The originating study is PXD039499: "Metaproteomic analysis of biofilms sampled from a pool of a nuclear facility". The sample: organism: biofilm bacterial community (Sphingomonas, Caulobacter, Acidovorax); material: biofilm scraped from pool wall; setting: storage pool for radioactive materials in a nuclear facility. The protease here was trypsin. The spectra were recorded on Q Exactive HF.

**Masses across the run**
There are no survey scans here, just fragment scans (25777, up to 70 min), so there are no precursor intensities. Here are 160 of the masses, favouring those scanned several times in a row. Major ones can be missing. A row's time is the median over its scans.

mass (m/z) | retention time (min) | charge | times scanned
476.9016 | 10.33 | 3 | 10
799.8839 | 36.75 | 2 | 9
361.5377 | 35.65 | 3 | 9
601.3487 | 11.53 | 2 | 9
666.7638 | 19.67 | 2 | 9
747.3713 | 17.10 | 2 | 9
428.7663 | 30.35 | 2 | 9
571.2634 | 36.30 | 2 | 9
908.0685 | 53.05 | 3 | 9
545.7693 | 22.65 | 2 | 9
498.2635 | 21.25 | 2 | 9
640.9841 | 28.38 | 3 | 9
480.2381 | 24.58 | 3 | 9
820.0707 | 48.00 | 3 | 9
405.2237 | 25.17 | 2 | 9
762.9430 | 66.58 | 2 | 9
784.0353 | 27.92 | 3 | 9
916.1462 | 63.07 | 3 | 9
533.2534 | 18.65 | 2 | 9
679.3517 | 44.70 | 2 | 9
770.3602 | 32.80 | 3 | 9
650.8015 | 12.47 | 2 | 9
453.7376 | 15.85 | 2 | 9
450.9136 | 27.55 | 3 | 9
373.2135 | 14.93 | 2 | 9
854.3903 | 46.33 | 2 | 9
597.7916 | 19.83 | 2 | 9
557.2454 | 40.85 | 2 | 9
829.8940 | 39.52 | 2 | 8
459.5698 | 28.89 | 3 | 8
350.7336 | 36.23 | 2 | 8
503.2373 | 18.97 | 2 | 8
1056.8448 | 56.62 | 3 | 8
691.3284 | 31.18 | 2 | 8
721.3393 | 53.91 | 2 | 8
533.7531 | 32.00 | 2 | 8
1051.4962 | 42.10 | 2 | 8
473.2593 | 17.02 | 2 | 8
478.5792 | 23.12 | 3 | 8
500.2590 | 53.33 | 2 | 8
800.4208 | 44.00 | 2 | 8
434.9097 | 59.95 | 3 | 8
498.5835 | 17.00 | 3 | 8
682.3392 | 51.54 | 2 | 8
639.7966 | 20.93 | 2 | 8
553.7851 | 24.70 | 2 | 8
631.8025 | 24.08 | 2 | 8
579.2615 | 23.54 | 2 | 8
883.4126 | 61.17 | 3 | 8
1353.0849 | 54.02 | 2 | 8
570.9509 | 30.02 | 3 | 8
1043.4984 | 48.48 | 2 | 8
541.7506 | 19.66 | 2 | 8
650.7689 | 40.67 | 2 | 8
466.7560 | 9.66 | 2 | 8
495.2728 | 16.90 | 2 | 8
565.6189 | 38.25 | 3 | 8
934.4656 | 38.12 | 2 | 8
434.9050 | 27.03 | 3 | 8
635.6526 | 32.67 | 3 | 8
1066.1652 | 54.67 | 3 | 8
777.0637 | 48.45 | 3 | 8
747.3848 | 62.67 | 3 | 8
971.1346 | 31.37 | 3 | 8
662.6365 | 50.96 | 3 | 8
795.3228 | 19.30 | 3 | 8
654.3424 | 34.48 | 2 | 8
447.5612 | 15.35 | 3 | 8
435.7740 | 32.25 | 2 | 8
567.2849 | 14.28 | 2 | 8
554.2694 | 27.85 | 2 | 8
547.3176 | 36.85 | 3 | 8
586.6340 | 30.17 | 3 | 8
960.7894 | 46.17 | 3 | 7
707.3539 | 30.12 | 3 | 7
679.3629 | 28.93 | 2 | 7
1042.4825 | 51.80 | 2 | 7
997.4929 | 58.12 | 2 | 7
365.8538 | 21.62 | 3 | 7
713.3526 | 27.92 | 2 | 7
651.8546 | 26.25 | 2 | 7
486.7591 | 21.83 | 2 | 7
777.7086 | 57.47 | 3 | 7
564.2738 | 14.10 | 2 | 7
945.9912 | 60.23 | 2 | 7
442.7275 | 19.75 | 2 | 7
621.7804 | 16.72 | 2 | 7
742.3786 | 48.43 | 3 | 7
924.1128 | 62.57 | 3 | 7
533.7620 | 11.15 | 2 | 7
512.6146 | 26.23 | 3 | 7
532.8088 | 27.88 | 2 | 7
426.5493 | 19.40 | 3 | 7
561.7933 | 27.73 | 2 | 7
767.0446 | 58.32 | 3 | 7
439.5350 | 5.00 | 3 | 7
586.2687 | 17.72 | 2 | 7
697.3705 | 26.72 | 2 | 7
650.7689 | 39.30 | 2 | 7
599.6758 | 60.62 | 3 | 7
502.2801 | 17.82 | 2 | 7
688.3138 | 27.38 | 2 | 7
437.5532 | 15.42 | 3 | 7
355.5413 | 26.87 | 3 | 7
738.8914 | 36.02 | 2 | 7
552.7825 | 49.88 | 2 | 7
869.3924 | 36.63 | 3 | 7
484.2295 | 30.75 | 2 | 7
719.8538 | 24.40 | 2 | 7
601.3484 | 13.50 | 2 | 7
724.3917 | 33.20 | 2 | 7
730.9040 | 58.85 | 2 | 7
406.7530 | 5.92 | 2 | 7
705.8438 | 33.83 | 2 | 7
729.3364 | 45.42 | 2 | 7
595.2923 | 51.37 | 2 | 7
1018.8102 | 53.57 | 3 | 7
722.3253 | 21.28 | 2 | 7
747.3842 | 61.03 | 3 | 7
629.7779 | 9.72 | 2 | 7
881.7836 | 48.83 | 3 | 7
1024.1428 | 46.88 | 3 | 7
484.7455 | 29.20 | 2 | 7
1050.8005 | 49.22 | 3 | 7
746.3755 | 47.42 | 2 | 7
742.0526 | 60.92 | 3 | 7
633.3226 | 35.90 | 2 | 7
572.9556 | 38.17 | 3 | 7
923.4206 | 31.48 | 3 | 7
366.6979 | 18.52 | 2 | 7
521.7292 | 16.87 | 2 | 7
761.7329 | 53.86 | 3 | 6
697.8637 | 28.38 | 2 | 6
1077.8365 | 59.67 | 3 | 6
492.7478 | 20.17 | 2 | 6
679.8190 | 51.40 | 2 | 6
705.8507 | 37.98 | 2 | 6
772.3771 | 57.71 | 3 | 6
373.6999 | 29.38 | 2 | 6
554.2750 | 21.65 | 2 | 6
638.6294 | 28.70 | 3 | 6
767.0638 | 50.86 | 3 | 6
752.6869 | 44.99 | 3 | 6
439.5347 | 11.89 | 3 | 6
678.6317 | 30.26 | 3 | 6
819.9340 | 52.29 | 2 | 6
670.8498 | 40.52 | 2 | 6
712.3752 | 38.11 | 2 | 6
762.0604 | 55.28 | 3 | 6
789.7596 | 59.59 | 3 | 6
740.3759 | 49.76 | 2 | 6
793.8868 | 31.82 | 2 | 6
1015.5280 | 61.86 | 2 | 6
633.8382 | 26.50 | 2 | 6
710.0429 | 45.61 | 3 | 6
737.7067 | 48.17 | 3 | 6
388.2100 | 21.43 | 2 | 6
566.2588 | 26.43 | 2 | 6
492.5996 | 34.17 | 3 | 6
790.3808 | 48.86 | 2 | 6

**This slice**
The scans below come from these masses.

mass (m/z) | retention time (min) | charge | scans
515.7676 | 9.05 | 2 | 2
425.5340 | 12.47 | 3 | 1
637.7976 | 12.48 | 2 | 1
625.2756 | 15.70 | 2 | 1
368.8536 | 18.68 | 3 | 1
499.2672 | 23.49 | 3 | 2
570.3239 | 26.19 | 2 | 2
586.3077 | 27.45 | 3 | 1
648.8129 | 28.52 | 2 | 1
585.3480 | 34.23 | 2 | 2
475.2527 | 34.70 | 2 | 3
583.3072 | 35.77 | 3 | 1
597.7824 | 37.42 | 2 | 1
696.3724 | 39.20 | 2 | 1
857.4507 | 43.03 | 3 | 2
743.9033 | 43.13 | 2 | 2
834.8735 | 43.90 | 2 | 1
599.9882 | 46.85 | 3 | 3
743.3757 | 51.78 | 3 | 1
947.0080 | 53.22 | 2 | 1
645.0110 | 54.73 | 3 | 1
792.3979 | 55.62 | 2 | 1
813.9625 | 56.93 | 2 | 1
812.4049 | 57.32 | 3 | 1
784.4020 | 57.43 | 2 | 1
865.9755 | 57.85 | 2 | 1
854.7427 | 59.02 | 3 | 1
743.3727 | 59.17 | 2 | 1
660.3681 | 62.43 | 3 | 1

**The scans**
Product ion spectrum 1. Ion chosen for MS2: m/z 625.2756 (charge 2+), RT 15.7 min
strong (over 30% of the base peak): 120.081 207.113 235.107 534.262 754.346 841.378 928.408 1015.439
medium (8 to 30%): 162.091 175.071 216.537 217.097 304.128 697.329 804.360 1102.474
Matches:
- FSSSSGYGGGSSR(+14.02): more likely than not
Peak assignments:
| m/z | ion |
|---|---|
| 120.081 | imm F |
| 175.071 | internal SS |
| 207.113 | a2 |
| 217.097 | b2-18 |
| 235.107 | b2 |
| 304.128 | b3-18 |
| 534.262 | y6 |
| 697.329 | y7 |
| 754.346 | y8 |
| 841.378 | y9 |
| 928.408 | y10 |
| 1015.439 | y11 |
| 1102.474 | y12 |

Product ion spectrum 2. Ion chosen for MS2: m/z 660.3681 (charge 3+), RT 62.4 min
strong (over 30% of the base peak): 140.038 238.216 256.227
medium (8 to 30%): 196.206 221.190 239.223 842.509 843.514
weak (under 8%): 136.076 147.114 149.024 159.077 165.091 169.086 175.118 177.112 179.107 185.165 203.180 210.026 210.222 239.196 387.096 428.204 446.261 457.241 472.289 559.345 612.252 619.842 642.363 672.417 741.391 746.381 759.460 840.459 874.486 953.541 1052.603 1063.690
Matches:
- DAINAETVLVLVNAVYFK: highly likely
Peak assignments:
| m/z | ion |
|---|---|
| 136.076 | imm Y |
| 147.114 | y1 |
| 159.077 | a2 |
| 457.241 | y3 |
| 741.391 | y6 |
| 840.459 | y7 |
| 953.541 | y8 |
| 1052.603 | y9 |

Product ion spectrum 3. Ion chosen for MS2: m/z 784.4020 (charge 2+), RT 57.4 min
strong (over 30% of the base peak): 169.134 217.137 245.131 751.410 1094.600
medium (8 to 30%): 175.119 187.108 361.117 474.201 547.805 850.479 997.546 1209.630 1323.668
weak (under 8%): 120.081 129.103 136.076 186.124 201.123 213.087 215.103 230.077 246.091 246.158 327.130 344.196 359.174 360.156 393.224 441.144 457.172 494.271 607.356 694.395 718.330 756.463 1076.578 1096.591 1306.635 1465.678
Matches:
- IMNDPFVGSLTFAR: almost certain
Peak assignments:
| m/z | ion |
|---|---|
| 120.081 | imm F |
| 175.119 | y1 |
| 201.123 | internal SL |
| 213.087 | internal DP |
| 217.137 | a2 |
| 230.077 | internal ND |
| 245.131 | b2 |
| 246.091 | internal MN |
| 246.158 | y2 |
| 327.130 | internal NDP |
| 344.196 | internal PFV |
| 359.174 | b3 |
| 360.156 | internal DPF |
| 361.117 | internal MND |
| 393.224 | y3 |
| 457.172 | b4-17 |
| 474.201 | b4 |
| 494.271 | y4 |
| 547.805 | y10^2 |
| 607.356 | y5 |
| 694.395 | y6 |
| 751.410 | y7 |
| 850.479 | y8 |
| 997.546 | y9 |
| 1094.600 | y10 |
| 1209.630 | y11 |
| 1306.635 | y12-17 |
| 1323.668 | y12 |

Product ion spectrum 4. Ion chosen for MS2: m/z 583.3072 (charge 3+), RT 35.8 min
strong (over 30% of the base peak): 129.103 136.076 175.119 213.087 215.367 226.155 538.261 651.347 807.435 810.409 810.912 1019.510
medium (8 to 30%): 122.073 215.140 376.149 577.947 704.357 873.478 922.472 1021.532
Matches:
- KPDYPKPDGVLTFDR: almost certain
Peak assignments:
| m/z | ion |
|---|---|
| 136.076 | imm Y |
| 175.119 | y1 |
| 213.087 | internal PD |
| 215.140 | internal LT |
| 226.155 | b2 |
| 376.149 | internal PDY |
| 538.261 | y4 |
| 651.347 | y5 |
| 704.357 | y12^2 |
| 807.435 | y7 |
| 810.409 | y14^2 |
| 922.472 | y8 |
| 1019.510 | y9 |

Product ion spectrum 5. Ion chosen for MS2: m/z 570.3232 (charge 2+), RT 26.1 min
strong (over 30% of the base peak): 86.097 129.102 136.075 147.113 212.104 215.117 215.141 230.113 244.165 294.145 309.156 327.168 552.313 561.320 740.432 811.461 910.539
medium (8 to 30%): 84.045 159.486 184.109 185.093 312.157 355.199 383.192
Matches:
- QTVAGIPTQPK: almost certain
Peak assignments:
| m/z | ion |
|---|---|
| 84.045 | imm Q-17 |
| 86.097 | imm L/I |
| 129.102 | y1-18 |
| 147.113 | y1 |
| 212.104 | b2-18 |
| 230.113 | b2 |
| 244.165 | y2 |
| 309.156 | internal PTQ-18 |
| 312.157 | b3-17 |
| 327.168 | internal PTQ |
| 355.199 | y3-17 |
| 383.192 | b4-17 |
| 552.313 | b6-18 |
| 561.320 | precursor-18^2 |
| 740.432 | y7 |
| 811.461 | y8 |
| 910.539 | y9 |

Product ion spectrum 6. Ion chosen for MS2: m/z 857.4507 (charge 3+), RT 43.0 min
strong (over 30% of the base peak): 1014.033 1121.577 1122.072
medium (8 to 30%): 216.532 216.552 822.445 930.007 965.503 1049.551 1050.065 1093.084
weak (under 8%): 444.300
Matches:
- VTQGSAPATNPFVLAPNTSGTDIRR: highly likely
Peak assignments:
| m/z | ion |
|---|---|
| 444.300 | y3 |
| 822.445 | y15^2 |
| 965.503 | y18^2 |
| 1014.033 | y19^2 |
| 1049.551 | y20^2 |
| 1093.084 | y21^2 |
| 1121.577 | y22^2 |
| 1122.072 | y22^2 13C |

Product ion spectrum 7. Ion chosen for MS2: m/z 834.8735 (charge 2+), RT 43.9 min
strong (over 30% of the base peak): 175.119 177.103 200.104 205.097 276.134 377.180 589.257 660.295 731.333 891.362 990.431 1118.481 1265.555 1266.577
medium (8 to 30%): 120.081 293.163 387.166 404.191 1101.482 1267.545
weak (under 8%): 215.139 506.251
Matches:
- GFAQFQVC(+57.02)AAPDSDR: almost certain
Peak assignments:
| m/z | ion |
|---|---|
| 120.081 | imm F |
| 175.119 | y1 |
| 177.103 | a2 |
| 200.104 | internal AQ |
| 205.097 | b2 |
| 276.134 | b3 |
| 377.180 | y3 |
| 387.166 | b4-17 |
| 404.191 | b4 |
| 589.257 | y5 |
| 660.295 | y6 |
| 731.333 | y7 |
| 891.362 | y8 |
| 990.431 | y9 |
| 1118.481 | y10 |
| 1265.555 | y11 |

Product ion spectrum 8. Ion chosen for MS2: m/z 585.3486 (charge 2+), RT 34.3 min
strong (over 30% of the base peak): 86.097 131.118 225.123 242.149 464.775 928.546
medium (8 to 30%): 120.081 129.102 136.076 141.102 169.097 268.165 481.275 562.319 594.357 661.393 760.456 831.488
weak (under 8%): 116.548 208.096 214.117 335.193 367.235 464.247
Matches:
- LQPAVVNISTK: almost certain
Peak assignments:
| m/z | ion |
|---|---|
| 86.097 | imm L/I |
| 129.102 | y1-18 |
| 141.102 | internal PA-28 |
| 169.097 | internal PA |
| 214.117 | internal VN |
| 225.123 | b2-17 |
| 242.149 | b2 |
| 268.165 | internal PAV |
| 335.193 | y3 |
| 367.235 | internal PAVV |
| 464.775 | y9^2 |
| 481.275 | internal PAVVN |
| 562.319 | y5 |
| 594.357 | internal PAVVNI |
| 661.393 | y6 |
| 760.456 | y7 |
| 831.488 | y8 |
| 928.546 | y9 |

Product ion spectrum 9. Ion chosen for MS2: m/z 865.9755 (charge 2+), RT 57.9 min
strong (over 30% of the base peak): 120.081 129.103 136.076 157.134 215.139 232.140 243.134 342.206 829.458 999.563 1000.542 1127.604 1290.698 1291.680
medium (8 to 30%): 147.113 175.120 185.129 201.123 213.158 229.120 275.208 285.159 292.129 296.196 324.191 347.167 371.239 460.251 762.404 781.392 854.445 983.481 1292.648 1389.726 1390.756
Matches:
- ELVVYQGLNAALLDGR: almost certain
Peak assignments:
| m/z | ion |
|---|---|
| 136.076 | imm Y |
| 157.134 | internal AL-28 |
| 175.120 | y1 |
| 185.129 | internal AL |
| 201.123 | internal LD-28 |
| 213.158 | internal LV |
| 215.139 | a2 |
| 229.120 | internal LD |
| 232.140 | y2 |
| 243.134 | b2 |
| 292.129 | internal YQ |
| 324.191 | b3-18 |
| 342.206 | b3 |
| 347.167 | y3 |
| 460.251 | y4 |
| 829.458 | y8 |
| 999.563 | y10 |
| 1127.604 | y11 |
| 1290.698 | y12 |
| 1389.726 | y13 |

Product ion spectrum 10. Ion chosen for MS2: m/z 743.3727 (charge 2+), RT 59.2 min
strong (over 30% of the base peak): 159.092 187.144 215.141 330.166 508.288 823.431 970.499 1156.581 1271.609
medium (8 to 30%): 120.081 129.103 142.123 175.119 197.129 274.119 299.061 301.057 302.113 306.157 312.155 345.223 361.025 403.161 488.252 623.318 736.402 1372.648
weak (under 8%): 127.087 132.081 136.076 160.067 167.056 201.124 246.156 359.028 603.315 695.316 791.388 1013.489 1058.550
Matches:
- ITDWFSLDYGIR: almost certain
Peak assignments:
| m/z | ion |
|---|---|
| 120.081 | imm F |
| 136.076 | imm Y |
| 159.092 | imm W |
| 175.119 | y1 |
| 187.144 | a2 |
| 197.129 | b2-18 |
| 201.124 | internal SL |
| 215.141 | b2 |
| 274.119 | internal DW-28 |
| 302.113 | internal DW |
| 312.155 | b3-18 |
| 330.166 | b3 |
| 345.223 | y3 |
| 403.161 | internal TDW |
| 508.288 | y4 |
| 623.318 | y5 |
| 736.402 | y6 |
| 823.431 | y7 |
| 970.499 | y8 |
| 1156.581 | y9 |
| 1271.609 | y10 |
| 1372.648 | y11 |

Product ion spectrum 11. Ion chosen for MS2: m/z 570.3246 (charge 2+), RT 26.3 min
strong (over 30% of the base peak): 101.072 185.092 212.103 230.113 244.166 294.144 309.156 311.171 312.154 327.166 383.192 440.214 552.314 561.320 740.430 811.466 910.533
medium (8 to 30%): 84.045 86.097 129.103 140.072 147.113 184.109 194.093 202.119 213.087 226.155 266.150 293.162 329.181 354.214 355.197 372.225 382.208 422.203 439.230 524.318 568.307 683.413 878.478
Same precursor as scan 5 and at about the same time. Recurring here: scan 5's b2, y1, y2, y7, y8 and y9.
Matches:
- QTVAGIPTQPK: almost certain
Peak assignments:
| m/z | ion |
|---|---|
| 84.045 | imm Q-17 |
| 86.097 | imm L/I |
| 101.072 | a1 |
| 129.103 | y1-18 |
| 147.113 | y1 |
| 202.119 | a2 |
| 212.103 | b2-18 |
| 213.087 | b2-17 |
| 226.155 | y2-18 |
| 230.113 | b2 |
| 244.166 | y2 |
| 309.156 | internal PTQ-18 |
| 311.171 | b3-18 |
| 312.154 | b3-17 |
| 327.166 | internal PTQ |
| 329.181 | b3 |
| 354.214 | y3-18 |
| 355.197 | y3-17 |
| 372.225 | y3 |
| 382.208 | b4-18 |
| 383.192 | b4-17 |
| 439.230 | b5-18 |
| 440.214 | b5-17 |
| 552.314 | b6-18 |
| 561.320 | precursor-18^2 |
| 683.413 | y6 |
| 740.430 | y7 |
| 811.466 | y8 |
| 878.478 | b9-18 |
| 910.533 | y9 |

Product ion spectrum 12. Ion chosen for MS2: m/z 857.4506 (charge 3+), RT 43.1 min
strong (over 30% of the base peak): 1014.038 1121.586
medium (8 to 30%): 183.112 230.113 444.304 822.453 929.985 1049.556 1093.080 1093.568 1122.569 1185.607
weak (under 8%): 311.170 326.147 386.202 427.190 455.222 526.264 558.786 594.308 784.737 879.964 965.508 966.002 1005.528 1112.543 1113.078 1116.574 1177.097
The same precursor as scan 6 and at about the same time. Shared peaks include scan 6's y3, y15^2, y18^2, y19^2, y20^2, y21^2 and y22^2.
Matches:
- VTQGSAPATNPFVLAPNTSGTDIRR: highly likely
Peak assignments:
| m/z | ion |
|---|---|
| 183.112 | b2-18 |
| 230.113 | internal TQ |
| 311.170 | b3-18 |
| 386.202 | b4 |
| 444.304 | y3 |
| 455.222 | b5-18 |
| 526.264 | b6-18 |
| 558.786 | y10^2 |
| 594.308 | y11^2 |
| 822.453 | y15^2 |
| 929.985 | y17^2 |
| 965.508 | y18^2 |
| 966.002 | y18^2 13C |
| 1005.528 | y19-17^2 |
| 1014.038 | y19^2 |
| 1049.556 | y20^2 |
| 1093.080 | y21^2 |
| 1113.078 | y22-17^2 |
| 1116.574 | y10 |
| 1121.586 | y22^2 |
| 1177.097 | y23-17^2 |
| 1185.607 | y23^2 |

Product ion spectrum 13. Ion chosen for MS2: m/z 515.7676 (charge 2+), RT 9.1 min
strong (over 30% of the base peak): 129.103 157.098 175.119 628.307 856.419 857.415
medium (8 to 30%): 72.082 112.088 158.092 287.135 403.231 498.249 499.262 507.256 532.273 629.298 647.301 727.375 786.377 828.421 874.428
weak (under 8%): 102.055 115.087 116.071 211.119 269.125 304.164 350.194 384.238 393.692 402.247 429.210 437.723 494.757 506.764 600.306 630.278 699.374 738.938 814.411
Matches:
- GVARDEVER: almost certain
Peak assignments:
| m/z | ion |
|---|---|
| 72.082 | imm V |
| 102.055 | imm E |
| 112.088 | imm R-17 |
| 129.103 | a2 |
| 157.098 | b2 |
| 158.092 | y1-17 |
| 175.119 | y1 |
| 287.135 | y2-17 |
| 304.164 | y2 |
| 384.238 | b4 |
| 393.692 | y6-17^2 |
| 403.231 | y3 |
| 429.210 | y7-17^2 |
| 437.723 | y7^2 |
| 499.262 | b5 |
| 506.764 | precursor-18^2 |
| 507.256 | precursor-17^2 |
| 532.273 | y4 |
| 628.307 | b6 |
| 630.278 | y5-17 |
| 647.301 | y5 |
| 727.375 | b7 |
| 786.377 | y6-17 |
| 828.421 | a8 |
| 856.419 | b8 |
| 857.415 | y7-17 |

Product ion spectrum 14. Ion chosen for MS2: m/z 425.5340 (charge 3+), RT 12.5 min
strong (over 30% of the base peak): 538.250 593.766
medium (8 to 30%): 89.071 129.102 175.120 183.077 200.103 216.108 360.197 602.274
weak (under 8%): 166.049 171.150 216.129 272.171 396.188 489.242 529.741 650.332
Matches:
- AQWRDEENAR: almost certain
Peak assignments:
| m/z | ion |
|---|---|
| 175.120 | y1 |
| 183.077 | b2-17 |
| 200.103 | b2 |
| 360.197 | y3 |
| 489.242 | y4 |
| 529.741 | y8-17^2 |
| 538.250 | y8^2 |
| 593.766 | y9-17^2 |
| 602.274 | y9^2 |

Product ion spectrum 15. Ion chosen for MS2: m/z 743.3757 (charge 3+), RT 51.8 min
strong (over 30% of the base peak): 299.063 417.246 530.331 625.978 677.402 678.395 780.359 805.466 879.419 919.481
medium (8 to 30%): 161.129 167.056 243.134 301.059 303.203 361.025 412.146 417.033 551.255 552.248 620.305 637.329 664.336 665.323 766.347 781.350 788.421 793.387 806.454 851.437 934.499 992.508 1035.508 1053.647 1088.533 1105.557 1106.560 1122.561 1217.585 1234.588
Matches: unknown

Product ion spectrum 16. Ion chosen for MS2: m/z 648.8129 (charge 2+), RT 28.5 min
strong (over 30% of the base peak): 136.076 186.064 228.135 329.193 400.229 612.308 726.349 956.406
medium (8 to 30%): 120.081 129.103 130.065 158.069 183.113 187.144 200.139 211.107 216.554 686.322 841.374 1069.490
Matches:
- LNIDDNPDAPGR: almost certain
Peak assignments:
| m/z | ion |
|---|---|
| 200.139 | a2 |
| 211.107 | b2-17 |
| 228.135 | b2 |
| 329.193 | y3 |
| 400.229 | y4 |
| 612.308 | y6 |
| 726.349 | y7 |
| 841.374 | y8 |
| 956.406 | y9 |
| 1069.490 | y10 |

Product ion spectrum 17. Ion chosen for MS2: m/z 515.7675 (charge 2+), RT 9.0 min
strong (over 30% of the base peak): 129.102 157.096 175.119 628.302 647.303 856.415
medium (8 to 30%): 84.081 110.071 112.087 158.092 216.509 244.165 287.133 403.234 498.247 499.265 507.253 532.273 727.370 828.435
The same precursor as scan 13 and at about the same time. Shared peaks include that scan's b5, b6, b7, b8, y1, y3, y4 and y5.
Matches:
- GVARDEVER: almost certain
Peak assignments:
| m/z | ion |
|---|---|
| 112.087 | imm R-17 |
| 129.102 | a2 |
| 157.096 | b2 |
| 158.092 | y1-17 |
| 175.119 | y1 |
| 287.133 | y2-17 |
| 403.234 | y3 |
| 499.265 | b5 |
| 507.253 | precursor-17^2 |
| 532.273 | y4 |
| 628.302 | b6 |
| 647.303 | y5 |
| 727.370 | b7 |
| 856.415 | b8 |

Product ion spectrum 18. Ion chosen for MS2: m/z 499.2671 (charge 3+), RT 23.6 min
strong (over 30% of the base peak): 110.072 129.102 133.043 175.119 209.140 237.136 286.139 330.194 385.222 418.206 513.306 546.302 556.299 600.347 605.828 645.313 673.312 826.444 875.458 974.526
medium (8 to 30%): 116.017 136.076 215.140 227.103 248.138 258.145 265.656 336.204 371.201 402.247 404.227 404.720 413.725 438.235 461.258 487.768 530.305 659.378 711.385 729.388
Matches:
- DGLVHVSEIKNER: almost certain
Peak assignments:
| m/z | ion |
|---|---|
| 110.072 | imm H |
| 175.119 | y1 |
| 258.145 | a3 |
| 286.139 | b3 |
| 330.194 | y5^2 |
| 336.204 | internal VHV |
| 418.206 | y3 |
| 438.235 | y7^2 |
| 487.768 | y8^2 |
| 546.302 | y4 |
| 556.299 | y9^2 |
| 605.828 | y10^2 |
| 659.378 | y5 |
| 875.458 | y7 |
| 974.526 | y8 |
Probable second peptide in the scan: RLDQC(+57.02)PESPLQR (3+), giving b3 385.222, y5 600.347, b5 673.312, y6 729.388, y7 826.444

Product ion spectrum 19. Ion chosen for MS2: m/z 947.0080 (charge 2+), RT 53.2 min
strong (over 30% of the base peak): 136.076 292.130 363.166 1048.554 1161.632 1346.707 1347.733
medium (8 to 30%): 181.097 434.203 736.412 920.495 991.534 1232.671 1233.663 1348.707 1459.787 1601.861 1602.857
Matches:
- YQAAINALGANATFAQIR: highly likely
Peak assignments:
| m/z | ion |
|---|---|
| 136.076 | imm Y |
| 292.130 | b2 |
| 363.166 | b3 |
| 434.203 | b4 |
| 920.495 | y8 |
| 991.534 | y9 |
| 1048.554 | y10 |
| 1161.632 | y11 |
| 1232.671 | y12 |
| 1346.707 | y13 |
| 1459.787 | y14 |
| 1601.861 | y16 |
| 1602.857 | y16 13C |

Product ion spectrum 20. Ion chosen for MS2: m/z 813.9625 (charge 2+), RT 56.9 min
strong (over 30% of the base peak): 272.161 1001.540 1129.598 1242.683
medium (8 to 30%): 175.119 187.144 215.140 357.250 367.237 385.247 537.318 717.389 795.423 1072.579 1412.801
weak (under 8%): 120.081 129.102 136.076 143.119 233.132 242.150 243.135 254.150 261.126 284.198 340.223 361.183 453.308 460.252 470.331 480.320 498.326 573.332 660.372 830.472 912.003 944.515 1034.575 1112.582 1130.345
Matches:
- TLGLIGAGNIGSIVADR: almost certain
Peak assignments:
| m/z | ion |
|---|---|
| 175.119 | y1 |
| 187.144 | a2 |
| 215.140 | b2 |
| 242.150 | internal IGA |
| 254.150 | b3-18 |
| 272.161 | b3 |
| 284.198 | internal LGL |
| 357.250 | a4 |
| 361.183 | y3 |
| 367.237 | b4-18 |
| 385.247 | b4 |
| 460.252 | y4 |
| 470.331 | a5 |
| 480.320 | b5-18 |
| 498.326 | b5 |
| 573.332 | y5 |
| 660.372 | y6 |
| 717.389 | y7 |
| 830.472 | y8 |
| 944.515 | y9 |
| 1001.540 | y10 |
| 1072.579 | y11 |
| 1112.582 | y12-17 |
| 1129.598 | y12 |
| 1242.683 | y13 |
| 1412.801 | y15 |

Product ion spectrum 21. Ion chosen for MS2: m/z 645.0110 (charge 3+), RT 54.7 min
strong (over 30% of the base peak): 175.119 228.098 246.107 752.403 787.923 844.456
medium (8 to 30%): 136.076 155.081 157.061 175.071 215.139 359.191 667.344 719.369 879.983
Matches:
- SSALAGLSTVLVDC(+57.02)DLRR: highly likely
Peak assignments:
| m/z | ion |
|---|---|
| 157.061 | b2-18 |
| 175.071 | b2 |
| 175.119 | y1 |
| 228.098 | b3-18 |
| 246.107 | b3 |
| 359.191 | b4 |
| 667.344 | y11^2 |
| 719.369 | y5 |
| 752.403 | y13^2 |
| 787.923 | y14^2 |
| 844.456 | y15^2 |
| 879.983 | y16^2 |

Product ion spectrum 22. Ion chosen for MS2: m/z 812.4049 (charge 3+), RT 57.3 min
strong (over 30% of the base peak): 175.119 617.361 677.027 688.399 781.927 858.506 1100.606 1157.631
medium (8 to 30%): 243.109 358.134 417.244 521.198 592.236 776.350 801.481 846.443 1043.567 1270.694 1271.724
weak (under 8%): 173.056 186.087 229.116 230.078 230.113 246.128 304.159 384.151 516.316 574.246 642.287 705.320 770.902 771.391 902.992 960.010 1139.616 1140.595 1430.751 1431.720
Matches:
- DGGQYALATQC(+57.02)IGGGQGIATVLER: almost certain
Peak assignments:
| m/z | ion |
|---|---|
| 173.056 | b2 |
| 175.119 | y1 |
| 186.087 | internal GQ |
| 230.078 | b3 |
| 230.113 | internal TQ |
| 243.109 | internal GGQ |
| 304.159 | y2 |
| 358.134 | b4 |
| 417.244 | y3 |
| 516.316 | y4 |
| 521.198 | b5 |
| 592.236 | b6 |
| 617.361 | y5 |
| 688.399 | y6 |
| 705.320 | b7 |
| 770.902 | y15-18^2 |
| 771.391 | y15-17^2 |
| 776.350 | b8 |
| 801.481 | y7 |
| 858.506 | y8 |
| 1100.606 | y11 |
| 1139.616 | y12-18 |
| 1140.595 | y12-17 |
| 1157.631 | y12 |
| 1270.694 | y13 |
| 1430.751 | y14 |

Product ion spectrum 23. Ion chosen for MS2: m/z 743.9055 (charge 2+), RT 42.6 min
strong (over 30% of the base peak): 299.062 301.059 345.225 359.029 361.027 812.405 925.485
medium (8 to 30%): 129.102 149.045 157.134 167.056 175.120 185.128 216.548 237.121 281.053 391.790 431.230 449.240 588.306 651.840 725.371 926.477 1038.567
Matches:
- ALTYILSHGADGLR: almost certain
Peak assignments:
| m/z | ion |
|---|---|
| 157.134 | a2 |
| 175.120 | y1 |
| 185.128 | b2 |
| 345.225 | y3 |
| 431.230 | b4-18 |
| 449.240 | b4 |
| 588.306 | y6 |
| 651.840 | y12^2 |
| 725.371 | y7 |
| 812.405 | y8 |
| 925.485 | y9 |
| 1038.567 | y10 |

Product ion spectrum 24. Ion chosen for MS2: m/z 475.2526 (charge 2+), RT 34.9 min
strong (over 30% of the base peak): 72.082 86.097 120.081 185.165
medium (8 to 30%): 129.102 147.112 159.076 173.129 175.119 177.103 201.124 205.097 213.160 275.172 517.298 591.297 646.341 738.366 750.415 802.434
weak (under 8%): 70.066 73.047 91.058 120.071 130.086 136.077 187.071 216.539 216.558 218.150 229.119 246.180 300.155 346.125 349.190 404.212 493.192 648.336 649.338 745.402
Matches:
- FGVEIEGAK: almost certain
Peak assignments:
| m/z | ion |
|---|---|
| 72.082 | imm V |
| 86.097 | imm L/I |
| 120.081 | imm F |
| 129.102 | y1-18 |
| 130.086 | y1-17 |
| 147.112 | y1 |
| 159.076 | internal EG-28 |
| 177.103 | a2 |
| 187.071 | internal EG |
| 201.124 | y2-17 |
| 205.097 | b2 |
| 218.150 | y2 |
| 229.119 | internal VE |
| 275.172 | y3 |
| 300.155 | internal IEG |
| 404.212 | y4 |
| 517.298 | y5 |
| 646.341 | y6 |
| 745.402 | y7 |
| 802.434 | y8 |

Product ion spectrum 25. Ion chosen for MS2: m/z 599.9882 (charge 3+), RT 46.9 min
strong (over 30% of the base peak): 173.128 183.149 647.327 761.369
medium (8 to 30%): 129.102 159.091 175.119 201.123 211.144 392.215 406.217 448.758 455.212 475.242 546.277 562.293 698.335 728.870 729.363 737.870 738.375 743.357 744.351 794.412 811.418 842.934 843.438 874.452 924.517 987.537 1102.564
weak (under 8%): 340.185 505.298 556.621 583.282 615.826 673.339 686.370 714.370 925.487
Matches:
- IPIEDKDLINTANWR: almost certain
Peak assignments:
| m/z | ion |
|---|---|
| 159.091 | imm W |
| 175.119 | y1 |
| 183.149 | a2 |
| 211.144 | b2 |
| 340.185 | b6-17^2 |
| 406.217 | b7^2 |
| 455.212 | internal PIED |
| 475.242 | y3 |
| 546.277 | y4 |
| 562.293 | y14^3 |
| 615.826 | y10^2 |
| 647.327 | y5 |
| 673.339 | y11^2 |
| 698.335 | internal PIEDKD |
| 728.870 | y12-18^2 |
| 729.363 | y12-17^2 |
| 737.870 | y12^2 |
| 738.375 | y12^2 13C |
| 743.357 | y6-18 |
| 744.351 | y6-17 |
| 761.369 | y6 |
| 794.412 | y13^2 |
| 811.418 | b7 |
| 842.934 | y14^2 |
| 843.438 | y14^2 13C |
| 874.452 | y7 |
| 987.537 | y8 |
| 1102.564 | y9 |

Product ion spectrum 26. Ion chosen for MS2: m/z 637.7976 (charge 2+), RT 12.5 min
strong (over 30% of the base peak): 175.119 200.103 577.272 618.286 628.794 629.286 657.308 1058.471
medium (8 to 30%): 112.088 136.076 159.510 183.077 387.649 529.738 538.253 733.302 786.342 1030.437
The same neutral mass as scan 14, at another charge and at about the same time. Shared peaks include that scan's b2, y1 and y8^2.
Matches:
- AQWRDEENAR: almost certain
Peak assignments:
| m/z | ion |
|---|---|
| 112.088 | imm R-17 |
| 175.119 | y1 |
| 183.077 | b2-17 |
| 200.103 | b2 |
| 529.738 | y8-17^2 |
| 538.253 | y8^2 |
| 618.286 | y5 |
| 628.794 | precursor-18^2 |
| 629.286 | precursor-17^2 |
| 657.308 | b5 |
| 733.302 | y6 |
| 786.342 | b6 |
| 1058.471 | y8-17 |

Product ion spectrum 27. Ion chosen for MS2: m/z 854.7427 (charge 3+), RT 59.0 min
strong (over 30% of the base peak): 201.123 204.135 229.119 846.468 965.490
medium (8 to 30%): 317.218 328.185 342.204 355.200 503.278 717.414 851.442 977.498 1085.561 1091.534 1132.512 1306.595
Matches:
- DLVIC(+57.02)HLDEGATFNMELTADIGK: highly likely
Peak assignments:
| m/z | ion |
|---|---|
| 201.123 | a2 |
| 204.135 | y2 |
| 229.119 | b2 |
| 317.218 | y3 |
| 328.185 | b3 |
| 503.278 | y5 |
| 717.414 | y7 |
| 846.468 | y8 |
| 851.442 | b7 |
| 977.498 | y9 |
| 1091.534 | y10 |
| 1306.595 | b12-18 |

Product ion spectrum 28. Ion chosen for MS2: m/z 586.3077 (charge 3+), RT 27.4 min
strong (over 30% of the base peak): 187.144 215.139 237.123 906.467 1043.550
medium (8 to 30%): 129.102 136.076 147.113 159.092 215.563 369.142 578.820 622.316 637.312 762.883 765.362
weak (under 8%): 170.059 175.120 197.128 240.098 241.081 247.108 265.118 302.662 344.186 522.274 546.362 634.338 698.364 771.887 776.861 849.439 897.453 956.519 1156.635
Matches:
- TLEEQLSGDTHGLTKK: highly likely
Peak assignments:
| m/z | ion |
|---|---|
| 129.102 | y1-18 |
| 147.113 | y1 |
| 187.144 | a2 |
| 197.128 | b2-18 |
| 215.139 | b2 |
| 344.186 | b3 |
| 522.274 | y10^2 |
| 546.362 | y5 |
| 578.820 | y11^2 |
| 634.338 | y12-17^2 |
| 698.364 | y13-18^2 |
| 762.883 | y14-18^2 |
| 771.887 | y14^2 |
| 956.519 | y9 |
| 1043.550 | y10 |
| 1156.635 | y11 |

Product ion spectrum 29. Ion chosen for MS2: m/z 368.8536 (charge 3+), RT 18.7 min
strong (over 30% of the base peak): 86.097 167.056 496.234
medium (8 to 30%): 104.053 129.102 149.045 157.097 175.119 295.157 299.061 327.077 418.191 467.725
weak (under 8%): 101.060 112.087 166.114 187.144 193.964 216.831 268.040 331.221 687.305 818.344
Matches:
- IGVMDEERR: almost certain
Peak assignments:
| m/z | ion |
|---|---|
| 86.097 | imm L/I |
| 104.053 | imm M |
| 112.087 | imm R-17 |
| 129.102 | internal GV-28 |
| 157.097 | internal GV |
| 166.114 | y2^2 |
| 175.119 | y1 |
| 295.157 | y4^2 |
| 331.221 | y2 |
| 418.191 | y6^2 |
| 467.725 | y7^2 |
| 496.234 | y8^2 |
| 687.305 | y5-17 |
| 818.344 | y6-17 |

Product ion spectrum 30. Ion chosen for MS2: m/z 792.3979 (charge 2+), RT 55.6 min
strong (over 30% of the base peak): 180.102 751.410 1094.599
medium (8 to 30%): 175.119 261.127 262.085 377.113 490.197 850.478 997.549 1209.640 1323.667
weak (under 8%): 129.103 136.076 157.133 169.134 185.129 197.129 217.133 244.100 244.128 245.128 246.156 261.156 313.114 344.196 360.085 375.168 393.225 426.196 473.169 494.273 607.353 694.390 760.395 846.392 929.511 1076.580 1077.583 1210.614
Relative to scan 3, the neutral mass is about 15.99 Da heavier. Shared peaks include scan 3's y4, y5, y6, y7, y8, y9, y10 and y12. Shifted by that mass: that scan's b2 to 261.127, b3 to 375.168, b4 to 490.197.
Matches:
- IM(+15.99)NDPFVGSLTFAR: almost certain
Peak assignments:
| m/z | ion |
|---|---|
| 175.119 | y1 |
| 197.129 | b2-64 |
| 217.133 | internal PF-28 |
| 244.128 | internal VGS |
| 245.128 | internal PF |
| 246.156 | y2 |
| 261.127 | b2 |
| 262.085 | internal M(+15.99)N |
| 344.196 | internal PFV |
| 375.168 | b3 |
| 377.113 | internal M(+15.99)ND |
| 393.225 | y3 |
| 426.196 | b4-64 |
| 473.169 | b4-17 |
| 490.197 | b4 |
| 494.273 | y4 |
| 607.353 | y5 |
| 694.390 | y6 |
| 751.410 | y7 |
| 760.395 | precursor-64^2 |
| 850.478 | y8 |
| 997.549 | y9 |
| 1076.580 | y10-18 |
| 1077.583 | y10-17 |
| 1094.599 | y10 |
| 1323.667 | y12 |

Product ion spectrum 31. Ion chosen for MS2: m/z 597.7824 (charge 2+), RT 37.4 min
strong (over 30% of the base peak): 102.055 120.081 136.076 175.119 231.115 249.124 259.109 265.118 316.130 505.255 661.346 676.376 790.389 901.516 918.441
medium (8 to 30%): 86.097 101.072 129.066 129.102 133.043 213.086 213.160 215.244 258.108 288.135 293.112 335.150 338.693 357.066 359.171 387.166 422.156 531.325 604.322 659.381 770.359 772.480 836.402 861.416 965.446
Matches:
- EFGAEGVGLC(+57.02)R: almost certain
Peak assignments:
| m/z | ion |
|---|---|
| 86.097 | imm L/I |
| 101.072 | internal GA-28 |
| 102.055 | a1 |
| 120.081 | imm F |
| 129.066 | internal GA |
| 133.043 | imm C(cam) |
| 175.119 | y1 |
| 249.124 | a2 |
| 258.108 | internal GAE |
| 259.109 | b2-18 |
| 316.130 | b3-18 |
| 335.150 | y2 |
| 387.166 | b4-18 |
| 505.255 | y4 |
| 604.322 | y5 |
| 661.346 | y6 |
| 790.389 | y7 |
| 861.416 | y8 |
| 918.441 | y9 |

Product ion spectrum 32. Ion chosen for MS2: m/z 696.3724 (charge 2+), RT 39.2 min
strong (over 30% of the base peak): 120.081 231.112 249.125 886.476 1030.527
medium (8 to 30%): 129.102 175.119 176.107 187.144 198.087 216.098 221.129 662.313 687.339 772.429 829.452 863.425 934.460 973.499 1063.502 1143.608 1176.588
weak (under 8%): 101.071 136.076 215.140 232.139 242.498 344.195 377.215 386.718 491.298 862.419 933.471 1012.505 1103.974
Matches:
- FTIGSGGPGQLTTR: highly likely
Peak assignments:
| m/z | ion |
|---|---|
| 101.071 | imm Q |
| 120.081 | imm F |
| 175.119 | y1 |
| 187.144 | internal TI-28 |
| 215.140 | internal TI |
| 221.129 | a2 |
| 231.112 | b2-18 |
| 249.125 | b2 |
| 344.195 | b3-18 |
| 377.215 | y3 |
| 386.718 | y7^2 |
| 772.429 | y7 |
| 829.452 | y8 |
| 886.476 | y9 |
| 973.499 | y10 |
| 1012.505 | y11-18 |
| 1030.527 | y11 |
| 1143.608 | y12 |

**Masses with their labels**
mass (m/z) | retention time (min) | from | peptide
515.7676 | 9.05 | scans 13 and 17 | GVARDEVER
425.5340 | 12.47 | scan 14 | AQWRDEENAR
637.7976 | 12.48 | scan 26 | AQWRDEENAR
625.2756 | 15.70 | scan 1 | FSSSSGYGGGSSR(+14.02) (uncertain)
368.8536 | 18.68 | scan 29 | IGVMDEERR
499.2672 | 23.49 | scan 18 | DGLVHVSEIKNER
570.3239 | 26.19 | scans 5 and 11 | QTVAGIPTQPK
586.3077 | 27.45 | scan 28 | TLEEQLSGDTHGLTKK
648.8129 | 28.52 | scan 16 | LNIDDNPDAPGR
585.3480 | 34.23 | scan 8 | LQPAVVNISTK
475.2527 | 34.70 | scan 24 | FGVEIEGAK
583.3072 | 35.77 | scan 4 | KPDYPKPDGVLTFDR
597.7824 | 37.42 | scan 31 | EFGAEGVGLC(+57.02)R
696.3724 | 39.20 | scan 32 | FTIGSGGPGQLTTR
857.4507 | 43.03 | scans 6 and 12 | VTQGSAPATNPFVLAPNTSGTDIRR
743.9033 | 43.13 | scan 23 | ALTYILSHGADGLR
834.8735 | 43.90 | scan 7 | GFAQFQVC(+57.02)AAPDSDR
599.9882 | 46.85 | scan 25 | IPIEDKDLINTANWR
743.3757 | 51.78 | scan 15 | unknown
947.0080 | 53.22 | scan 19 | YQAAINALGANATFAQIR
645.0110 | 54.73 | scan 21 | SSALAGLSTVLVDC(+57.02)DLRR
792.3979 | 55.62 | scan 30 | IM(+15.99)NDPFVGSLTFAR
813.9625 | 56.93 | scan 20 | TLGLIGAGNIGSIVADR
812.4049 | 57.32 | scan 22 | DGGQYALATQC(+57.02)IGGGQGIATVLER
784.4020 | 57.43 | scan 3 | IMNDPFVGSLTFAR
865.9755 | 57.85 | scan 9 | ELVVYQGLNAALLDGR
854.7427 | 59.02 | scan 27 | DLVIC(+57.02)HLDEGATFNMELTADIGK
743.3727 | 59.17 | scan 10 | ITDWFSLDYGIR
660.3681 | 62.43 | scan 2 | DAINAETVLVLVNAVYFK